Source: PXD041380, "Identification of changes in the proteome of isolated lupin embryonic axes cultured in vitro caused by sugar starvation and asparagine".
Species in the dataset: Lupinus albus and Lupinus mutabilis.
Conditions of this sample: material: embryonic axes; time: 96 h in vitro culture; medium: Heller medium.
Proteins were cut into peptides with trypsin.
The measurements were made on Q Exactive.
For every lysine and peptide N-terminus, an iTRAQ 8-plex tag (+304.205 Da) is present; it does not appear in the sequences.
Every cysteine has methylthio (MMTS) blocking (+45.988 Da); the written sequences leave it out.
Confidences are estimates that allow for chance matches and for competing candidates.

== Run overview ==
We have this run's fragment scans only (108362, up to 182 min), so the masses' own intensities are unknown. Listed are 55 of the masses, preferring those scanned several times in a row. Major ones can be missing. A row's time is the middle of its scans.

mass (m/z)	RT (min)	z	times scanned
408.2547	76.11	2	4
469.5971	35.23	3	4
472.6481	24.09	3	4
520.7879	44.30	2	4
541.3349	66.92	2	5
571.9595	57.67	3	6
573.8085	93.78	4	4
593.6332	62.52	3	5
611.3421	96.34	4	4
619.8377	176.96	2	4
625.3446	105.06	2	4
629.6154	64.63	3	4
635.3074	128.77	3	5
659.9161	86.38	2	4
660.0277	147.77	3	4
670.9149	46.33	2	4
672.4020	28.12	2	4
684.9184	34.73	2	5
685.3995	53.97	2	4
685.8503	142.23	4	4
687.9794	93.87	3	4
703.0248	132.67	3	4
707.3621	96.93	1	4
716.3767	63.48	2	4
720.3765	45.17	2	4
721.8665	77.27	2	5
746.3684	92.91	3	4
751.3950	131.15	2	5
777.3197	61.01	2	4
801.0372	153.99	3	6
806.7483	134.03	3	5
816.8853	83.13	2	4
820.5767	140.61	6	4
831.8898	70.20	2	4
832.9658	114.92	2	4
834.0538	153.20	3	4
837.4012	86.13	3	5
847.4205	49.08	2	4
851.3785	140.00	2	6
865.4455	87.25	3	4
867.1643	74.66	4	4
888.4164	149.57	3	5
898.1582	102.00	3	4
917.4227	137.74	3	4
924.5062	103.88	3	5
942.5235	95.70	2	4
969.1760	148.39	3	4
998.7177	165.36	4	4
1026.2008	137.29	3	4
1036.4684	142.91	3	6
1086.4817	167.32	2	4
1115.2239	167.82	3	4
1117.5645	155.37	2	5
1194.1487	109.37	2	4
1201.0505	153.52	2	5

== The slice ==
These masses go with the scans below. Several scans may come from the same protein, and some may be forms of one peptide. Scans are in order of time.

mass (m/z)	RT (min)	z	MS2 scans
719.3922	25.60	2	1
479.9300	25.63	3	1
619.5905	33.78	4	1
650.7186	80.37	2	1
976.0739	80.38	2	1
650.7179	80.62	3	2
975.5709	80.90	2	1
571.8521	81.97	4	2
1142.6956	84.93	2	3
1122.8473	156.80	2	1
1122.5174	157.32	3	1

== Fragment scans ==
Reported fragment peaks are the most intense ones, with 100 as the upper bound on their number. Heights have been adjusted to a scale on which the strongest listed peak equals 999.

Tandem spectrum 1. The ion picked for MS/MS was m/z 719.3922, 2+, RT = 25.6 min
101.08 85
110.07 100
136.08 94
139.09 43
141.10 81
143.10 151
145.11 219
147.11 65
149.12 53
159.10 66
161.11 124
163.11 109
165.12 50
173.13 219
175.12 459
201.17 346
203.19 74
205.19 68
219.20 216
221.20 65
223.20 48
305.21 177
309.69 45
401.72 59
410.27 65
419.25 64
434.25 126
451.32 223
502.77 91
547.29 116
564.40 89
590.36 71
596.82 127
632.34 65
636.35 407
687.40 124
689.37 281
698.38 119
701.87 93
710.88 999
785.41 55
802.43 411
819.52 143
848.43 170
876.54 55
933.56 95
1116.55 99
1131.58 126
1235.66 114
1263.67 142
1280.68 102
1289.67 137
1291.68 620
Assigned peaks: y_1 = 175.12 | y_5 = 636.35 | y_7 = 848.43 | y_8++ = 502.77 | b_1 = 434.25 | b_2 = 590.36 | b_3 = 687.40 | b_4 = 802.43 | b_4++ = 401.72 | b_6++ = 547.29 | b_7++ = 596.82 | b_8 = 1263.67 | b_8++ = 632.34 | b_4-NH3 = 785.41 | a_8 = 1235.66 | precursor-NH3++ = 710.88 | imm. Y = 136.08 | tag ion = 305.21
Leading candidate: ERPDQYVAR
Posterior probability: 0.95
Lower-ranked matches: none found

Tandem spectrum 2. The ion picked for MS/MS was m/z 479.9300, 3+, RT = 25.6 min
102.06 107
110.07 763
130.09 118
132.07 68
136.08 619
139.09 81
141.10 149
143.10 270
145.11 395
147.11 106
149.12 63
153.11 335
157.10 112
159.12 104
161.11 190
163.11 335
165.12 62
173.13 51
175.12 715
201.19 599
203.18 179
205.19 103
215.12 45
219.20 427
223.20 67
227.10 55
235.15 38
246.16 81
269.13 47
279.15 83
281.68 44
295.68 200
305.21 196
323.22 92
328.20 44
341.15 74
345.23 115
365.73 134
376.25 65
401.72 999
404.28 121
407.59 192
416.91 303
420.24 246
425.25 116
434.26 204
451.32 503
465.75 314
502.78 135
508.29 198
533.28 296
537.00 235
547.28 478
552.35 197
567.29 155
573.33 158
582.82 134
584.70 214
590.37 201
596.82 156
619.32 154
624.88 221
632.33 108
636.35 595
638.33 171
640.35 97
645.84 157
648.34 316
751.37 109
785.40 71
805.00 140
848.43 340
The same neutral mass as scan 1, at another charge and at about the same time. Shared peaks include scan 1's b_1, b_4++, b_6++, b_7++, b_8++, y_1, y_5 and y_7.
Assigned peaks: y_1 = 175.12 | y_2 = 246.16 | y_3 = 345.23 | y_4 = 508.29 | y_5 = 636.35 | y_6 = 751.37 | y_7 = 848.43 | b_1 = 434.26 | b_2++ = 295.68 | b_4++ = 401.72 | b_5++ = 465.75 | b_6++ = 547.28 | b_7++ = 596.82 | b_8++ = 632.33 | y_3-NH3 = 328.20 | y_5-NH3 = 619.32 | b_2-NH3 = 573.33 | b_4-NH3 = 785.40 | PDQ internal = 341.15 | imm. E = 102.06 | tag ion = 305.21
Leading candidate: ERPDQYVAR
Posterior probability: 0.99
Lower-ranked matches: none found

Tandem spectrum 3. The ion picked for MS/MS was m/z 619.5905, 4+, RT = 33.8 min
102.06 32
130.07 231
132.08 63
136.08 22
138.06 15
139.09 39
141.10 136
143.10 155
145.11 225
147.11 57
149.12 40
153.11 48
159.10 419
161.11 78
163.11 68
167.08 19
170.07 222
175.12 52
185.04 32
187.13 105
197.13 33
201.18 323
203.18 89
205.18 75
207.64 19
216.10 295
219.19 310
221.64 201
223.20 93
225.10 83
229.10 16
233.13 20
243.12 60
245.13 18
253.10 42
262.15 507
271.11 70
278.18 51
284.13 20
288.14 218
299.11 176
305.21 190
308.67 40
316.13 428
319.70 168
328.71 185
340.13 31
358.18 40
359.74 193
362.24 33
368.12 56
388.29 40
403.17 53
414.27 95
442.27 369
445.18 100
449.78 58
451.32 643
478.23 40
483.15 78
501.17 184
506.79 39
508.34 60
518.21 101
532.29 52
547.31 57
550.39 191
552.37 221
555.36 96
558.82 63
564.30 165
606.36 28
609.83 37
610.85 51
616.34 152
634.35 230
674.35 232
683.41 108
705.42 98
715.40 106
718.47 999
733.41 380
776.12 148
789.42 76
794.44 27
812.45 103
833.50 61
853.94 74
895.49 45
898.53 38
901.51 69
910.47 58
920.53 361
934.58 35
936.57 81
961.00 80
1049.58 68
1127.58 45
Assigned peaks: y_1 = 175.12 | y_2 = 262.15 | y_4 = 478.23 | y_6 = 674.35 | y_8++ = 610.85 | y_11++ = 789.42 | y_12++ = 853.94 | y_13++ = 910.47 | y_14++ = 961.00 | b_1 = 442.27 | b_1++ = 221.64 | b_2 = 555.36 | b_2++ = 278.18 | b_3++ = 328.71 | b_5 = 898.53 | b_6++ = 506.79 | b_10++ = 901.51 | y_2-NH3 = 245.13 | b_3-H2O++ = 319.70 | tag ion = 305.21
Leading candidate: HITLENNENKPVTN(deam)SR
Posterior probability: 0.99
Lower-ranked matches: none found

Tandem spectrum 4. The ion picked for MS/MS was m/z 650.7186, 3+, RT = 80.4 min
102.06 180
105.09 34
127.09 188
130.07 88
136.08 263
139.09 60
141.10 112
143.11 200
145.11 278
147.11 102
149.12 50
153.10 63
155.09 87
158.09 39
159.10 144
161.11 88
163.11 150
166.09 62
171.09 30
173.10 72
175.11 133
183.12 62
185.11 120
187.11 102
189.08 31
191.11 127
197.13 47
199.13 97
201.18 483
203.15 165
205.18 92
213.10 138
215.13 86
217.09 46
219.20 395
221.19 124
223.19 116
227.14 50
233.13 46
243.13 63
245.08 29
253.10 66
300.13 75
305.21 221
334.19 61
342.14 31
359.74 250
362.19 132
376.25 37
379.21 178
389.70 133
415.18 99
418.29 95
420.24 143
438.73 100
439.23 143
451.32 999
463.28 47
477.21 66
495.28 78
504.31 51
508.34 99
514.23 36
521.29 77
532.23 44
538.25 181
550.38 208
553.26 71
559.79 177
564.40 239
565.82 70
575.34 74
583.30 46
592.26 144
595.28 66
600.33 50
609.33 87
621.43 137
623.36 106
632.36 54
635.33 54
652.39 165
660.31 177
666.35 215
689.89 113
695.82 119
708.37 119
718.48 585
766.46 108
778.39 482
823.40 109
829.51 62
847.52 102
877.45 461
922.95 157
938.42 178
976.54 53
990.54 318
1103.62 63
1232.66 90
Assigned peaks: y_1 = 451.32 | y_2 = 564.40 | y_3 = 621.43 | y_4 = 718.48 | y_4++ = 359.74 | y_5 = 847.52 | b_1 = 420.24 | b_2 = 521.29 | b_4 = 778.39 | b_5 = 877.45 | b_6 = 990.54 | b_7 = 1103.62 | b_8 = 1232.66 | y_5-H2O = 829.51 | tag ion = 305.21
Leading candidate: DTQEVLLEPGLK
Posterior probability: 0.99
Lower-ranked matches: none found

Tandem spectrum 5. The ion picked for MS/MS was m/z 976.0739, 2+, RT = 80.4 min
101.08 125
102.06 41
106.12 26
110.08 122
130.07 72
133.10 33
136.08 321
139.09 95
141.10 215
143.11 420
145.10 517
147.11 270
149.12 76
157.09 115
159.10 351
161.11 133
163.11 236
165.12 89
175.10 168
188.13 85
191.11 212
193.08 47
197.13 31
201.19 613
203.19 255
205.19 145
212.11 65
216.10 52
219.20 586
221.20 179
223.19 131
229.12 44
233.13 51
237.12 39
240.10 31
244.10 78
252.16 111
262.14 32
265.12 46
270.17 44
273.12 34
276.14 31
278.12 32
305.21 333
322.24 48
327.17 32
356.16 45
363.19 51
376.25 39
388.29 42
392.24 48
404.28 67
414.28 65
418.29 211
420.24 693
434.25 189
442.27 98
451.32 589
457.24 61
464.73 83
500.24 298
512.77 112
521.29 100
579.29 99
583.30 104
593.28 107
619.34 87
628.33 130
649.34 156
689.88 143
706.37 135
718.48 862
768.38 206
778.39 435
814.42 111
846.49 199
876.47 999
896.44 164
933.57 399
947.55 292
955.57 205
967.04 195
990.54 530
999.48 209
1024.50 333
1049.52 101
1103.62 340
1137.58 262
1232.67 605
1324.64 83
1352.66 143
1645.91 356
Assigned peaks: y_1 = 451.32 | y_4 = 718.48 | b_1 = 420.24 | b_2 = 521.29 | b_3 = 649.34 | b_4 = 778.39 | b_6 = 990.54 | b_7 = 1103.62 | b_8 = 1232.67 | a_1 = 392.24 | tag ion = 305.21
Leading candidate: DTQEVLLEPGLK as its M+1 isotope
Posterior probability: 0.99
Lower-ranked matches: none found

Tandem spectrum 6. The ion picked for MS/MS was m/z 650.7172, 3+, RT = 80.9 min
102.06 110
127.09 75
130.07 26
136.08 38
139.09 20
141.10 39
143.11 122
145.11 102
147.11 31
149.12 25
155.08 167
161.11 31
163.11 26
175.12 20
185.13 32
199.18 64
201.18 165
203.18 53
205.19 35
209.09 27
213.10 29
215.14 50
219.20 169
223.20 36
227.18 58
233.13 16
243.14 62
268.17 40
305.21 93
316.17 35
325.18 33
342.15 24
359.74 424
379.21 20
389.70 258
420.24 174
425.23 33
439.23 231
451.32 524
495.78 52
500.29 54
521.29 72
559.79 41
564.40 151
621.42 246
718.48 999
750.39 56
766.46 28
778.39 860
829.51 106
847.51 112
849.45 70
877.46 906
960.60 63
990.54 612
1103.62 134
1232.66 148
Same precursor as scan 4. Recurring here: that scan's b_7, b_8, y_1, y_2, y_3, y_4, y_4++ and y_5.
Assigned peaks: y_1 = 451.32 | y_2 = 564.40 | y_3 = 621.42 | y_4 = 718.48 | y_4++ = 359.74 | y_5 = 847.51 | y_6 = 960.60 | b_1 = 420.24 | b_2 = 521.29 | b_4 = 778.39 | b_5 = 877.46 | b_6 = 990.54 | b_7 = 1103.62 | b_8 = 1232.66 | y_5-H2O = 829.51 | a_4 = 750.39 | tag ion = 305.21
Leading candidate: DTQEVLLEPGLK
Posterior probability: 0.99
Lower-ranked matches: none found

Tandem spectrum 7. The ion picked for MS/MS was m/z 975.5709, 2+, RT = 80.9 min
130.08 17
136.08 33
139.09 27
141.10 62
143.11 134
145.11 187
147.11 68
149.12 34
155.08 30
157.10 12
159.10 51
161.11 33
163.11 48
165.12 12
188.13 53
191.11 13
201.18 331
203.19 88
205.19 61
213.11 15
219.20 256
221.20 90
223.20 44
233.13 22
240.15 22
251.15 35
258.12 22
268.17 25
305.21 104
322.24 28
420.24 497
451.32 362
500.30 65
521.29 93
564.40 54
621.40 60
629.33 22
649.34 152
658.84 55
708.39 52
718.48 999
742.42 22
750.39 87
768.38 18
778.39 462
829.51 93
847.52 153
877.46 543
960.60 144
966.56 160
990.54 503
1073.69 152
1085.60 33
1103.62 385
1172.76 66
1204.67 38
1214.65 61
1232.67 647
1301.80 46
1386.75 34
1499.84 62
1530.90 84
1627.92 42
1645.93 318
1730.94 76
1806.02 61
Same neutral mass as scan 6, at another charge and at about the same time. Recurring here: that scan's b_6, b_7, b_8, y_1, y_2, y_4, y_5 and y_6.
Assigned peaks: y_1 = 451.32 | y_2 = 564.40 | y_4 = 718.48 | y_5 = 847.52 | y_6 = 960.60 | y_7 = 1073.69 | y_8 = 1172.76 | y_9 = 1301.80 | y_11 = 1530.90 | b_1 = 420.24 | b_2 = 521.29 | b_3 = 649.34 | b_4 = 778.39 | b_5 = 877.46 | b_6 = 990.54 | b_7 = 1103.62 | b_8 = 1232.67 | b_10 = 1386.75 | y_5-H2O = 829.51 | b_7-H2O = 1085.60 | b_8-H2O = 1214.65 | a_4 = 750.39 | a_8 = 1204.67 | precursor-H2O++ = 966.56 | PG internal = 155.08 | tag ion = 305.21
Leading candidate: DTQEVLLEPGLK
Posterior probability: 0.99
Lower-ranked matches: none found

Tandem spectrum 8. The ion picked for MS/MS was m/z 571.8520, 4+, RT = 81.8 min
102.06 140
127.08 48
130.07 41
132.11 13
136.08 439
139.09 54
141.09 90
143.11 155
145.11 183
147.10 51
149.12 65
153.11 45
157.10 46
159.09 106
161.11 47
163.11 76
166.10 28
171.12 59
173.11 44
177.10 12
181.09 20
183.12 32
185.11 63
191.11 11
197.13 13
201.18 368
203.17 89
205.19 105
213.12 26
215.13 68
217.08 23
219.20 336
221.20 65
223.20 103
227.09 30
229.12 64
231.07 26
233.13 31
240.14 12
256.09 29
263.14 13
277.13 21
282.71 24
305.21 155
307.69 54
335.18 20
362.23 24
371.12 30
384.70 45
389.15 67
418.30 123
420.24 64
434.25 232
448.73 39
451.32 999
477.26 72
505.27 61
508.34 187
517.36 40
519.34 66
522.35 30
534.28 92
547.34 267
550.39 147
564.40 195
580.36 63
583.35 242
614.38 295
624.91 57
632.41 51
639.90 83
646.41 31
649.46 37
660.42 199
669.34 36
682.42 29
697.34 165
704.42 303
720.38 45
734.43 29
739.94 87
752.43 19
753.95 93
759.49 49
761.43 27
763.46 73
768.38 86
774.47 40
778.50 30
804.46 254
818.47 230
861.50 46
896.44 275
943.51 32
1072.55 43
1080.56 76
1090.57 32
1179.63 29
Assigned peaks: y_1 = 451.32 | y_2 = 564.40 | y_2++ = 282.71 | y_8++ = 763.46 | b_1 = 434.25 | b_2 = 547.34 | b_3 = 660.42 | b_4 = 759.49 | b_6++ = 624.91 | b_7++ = 682.42 | b_8++ = 739.94 | b_9++ = 804.46 | a_2 = 519.34 | GKDD internal = 720.38 | tag ion = 305.21
Leading candidate: ELLVGKDDELLK
Posterior probability: 0.99
Lower-ranked matches: none found

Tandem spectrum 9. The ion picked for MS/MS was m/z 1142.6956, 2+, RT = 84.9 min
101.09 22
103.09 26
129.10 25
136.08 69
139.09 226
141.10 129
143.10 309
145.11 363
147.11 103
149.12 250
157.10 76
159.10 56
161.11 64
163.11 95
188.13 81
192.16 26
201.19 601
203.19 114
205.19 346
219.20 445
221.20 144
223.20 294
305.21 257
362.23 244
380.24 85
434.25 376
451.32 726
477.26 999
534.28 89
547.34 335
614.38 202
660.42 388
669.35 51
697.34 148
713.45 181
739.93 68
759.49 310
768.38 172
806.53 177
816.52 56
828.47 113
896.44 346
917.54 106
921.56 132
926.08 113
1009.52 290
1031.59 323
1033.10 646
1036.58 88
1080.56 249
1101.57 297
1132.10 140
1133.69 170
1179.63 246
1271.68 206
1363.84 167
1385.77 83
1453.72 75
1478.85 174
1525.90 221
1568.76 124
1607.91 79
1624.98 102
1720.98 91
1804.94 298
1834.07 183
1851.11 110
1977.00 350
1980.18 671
The same neutral mass as scan 8, at another charge, but 3 min later. The peaks in common include scan 8's b_1, b_2, b_3, b_4, b_8++ and y_1.
Assigned peaks: y_1 = 451.32 | y_4 = 806.53 | y_5 = 921.56 | y_6 = 1036.58 | y_8 = 1525.90 | y_9 = 1624.98 | y_11++ = 926.08 | b_1 = 434.25 | b_2 = 547.34 | b_3 = 660.42 | b_4 = 759.49 | b_5 = 816.52 | b_7 = 1363.84 | b_8 = 1478.85 | b_8++ = 739.93 | b_9 = 1607.91 | b_10 = 1720.98 | b_11 = 1834.07 | b_11++ = 917.54 | precursor-H2O++ = 1133.69 | tag ion = 305.21
Leading candidate: ELLVGKDDELLK
Posterior probability: 0.99
Lower-ranked matches: none found

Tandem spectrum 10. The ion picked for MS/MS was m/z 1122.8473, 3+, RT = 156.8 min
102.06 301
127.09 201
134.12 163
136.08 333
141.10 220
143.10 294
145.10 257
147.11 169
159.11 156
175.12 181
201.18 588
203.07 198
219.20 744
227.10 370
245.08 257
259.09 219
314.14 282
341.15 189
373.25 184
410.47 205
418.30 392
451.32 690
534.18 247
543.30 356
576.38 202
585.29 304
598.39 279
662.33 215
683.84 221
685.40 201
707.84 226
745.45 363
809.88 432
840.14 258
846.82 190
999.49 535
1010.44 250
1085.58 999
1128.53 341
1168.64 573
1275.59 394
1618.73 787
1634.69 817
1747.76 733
Assigned peaks: y_1 = 451.32 | y_2 = 598.39 | y_3 = 745.45 | y_6 = 1085.58 | y_6++ = 543.30 | y_11 = 1618.73 | y_11++ = 809.88 | b_1 = 418.30 | b_6 = 999.49 | b_7 = 1128.53 | b_8 = 1275.59 | b_11 = 1634.69 | b_12 = 1747.76 | PQD internal = 341.15 | imm. Y = 136.08
Leading candidate: IYDSTDEFDDEIPTDCAPQDFFK as its M+1 isotope
Posterior probability: 0.90
Lower-ranked matches: none found

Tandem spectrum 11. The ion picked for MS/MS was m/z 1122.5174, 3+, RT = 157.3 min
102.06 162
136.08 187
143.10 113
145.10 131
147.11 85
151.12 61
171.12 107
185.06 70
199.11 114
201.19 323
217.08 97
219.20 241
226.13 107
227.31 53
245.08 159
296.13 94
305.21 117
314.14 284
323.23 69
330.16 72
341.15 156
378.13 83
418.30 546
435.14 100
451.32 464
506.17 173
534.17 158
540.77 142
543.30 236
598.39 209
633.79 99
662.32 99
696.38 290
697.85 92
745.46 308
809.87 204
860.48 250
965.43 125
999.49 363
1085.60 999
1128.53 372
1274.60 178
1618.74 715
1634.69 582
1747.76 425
Assigned peaks: y_1 = 451.32 | y_2 = 598.39 | y_3 = 745.46 | y_4 = 860.48 | y_6 = 1085.60 | y_6++ = 543.30 | y_11 = 1618.74 | y_11++ = 809.87 | b_1 = 418.30 | b_3 = 696.38 | b_6 = 999.49 | b_7 = 1128.53 | b_11 = 1634.69 | b_12 = 1747.76 | DE internal = 245.08 | PTD internal = 314.14 | PQD internal = 341.15 | PTDCA internal = 534.17 | imm. Y = 136.08 | tag ion = 305.21
Leading candidate: IYDSTDEFDDEIPTDCAPQDFFK
Posterior probability: 0.99
Lower-ranked matches: none found

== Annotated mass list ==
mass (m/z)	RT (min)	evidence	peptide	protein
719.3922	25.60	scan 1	ERPDQYVAR	Putative NAD(P)-binding domain-containing protein (A0A6A4QWR5)
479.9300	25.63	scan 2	ERPDQYVAR	Putative NAD(P)-binding domain-containing protein (A0A6A4QWR5)
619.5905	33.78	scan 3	HITLENNENKPVTN(deam)SR	YTH domain-containing family protein (A0A6A4QAL9)
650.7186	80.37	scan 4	DTQEVLLEPGLK	YTH domain-containing family protein (A0A6A4QAL9)
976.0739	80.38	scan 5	DTQEVLLEPGLK as its M+1 isotope	YTH domain-containing family protein (A0A6A4QAL9)
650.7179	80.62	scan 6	DTQEVLLEPGLK	YTH domain-containing family protein (A0A6A4QAL9)
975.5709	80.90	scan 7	DTQEVLLEPGLK	YTH domain-containing family protein (A0A6A4QAL9)
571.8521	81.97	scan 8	ELLVGKDDELLK	Putative NAD(P)-binding domain-containing protein (A0A6A4QWR5)
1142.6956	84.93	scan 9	ELLVGKDDELLK	Putative NAD(P)-binding domain-containing protein (A0A6A4QWR5)
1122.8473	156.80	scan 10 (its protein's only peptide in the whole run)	IYDSTDEFDDEIPTDCAPQDFFK as its M+1 isotope	DnaJ homolog subfamily C member 2-like (A0AAV1VUT0) (rests on one peptide)
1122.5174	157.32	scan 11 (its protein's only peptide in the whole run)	IYDSTDEFDDEIPTDCAPQDFFK	DnaJ homolog subfamily C member 2-like (A0AAV1VUT0) (rests on one peptide)

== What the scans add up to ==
- Scans 1, 2, 8 and 9: 2 peptides of Putative NAD(P)-binding domain-containing protein (Lalb_Chr03g0042331, A0A6A4QWR5, Lupinus albus). These scans cover residues 99-107 and 259-270 of its 326 residues.
- Scans 3, 4, 5, 6 and 7: 2 peptides of YTH domain-containing family protein (Lalb_Chr07g0185931, A0A6A4QAL9, Lupinus albus). These scans cover residues 532-559 of its 677 residues.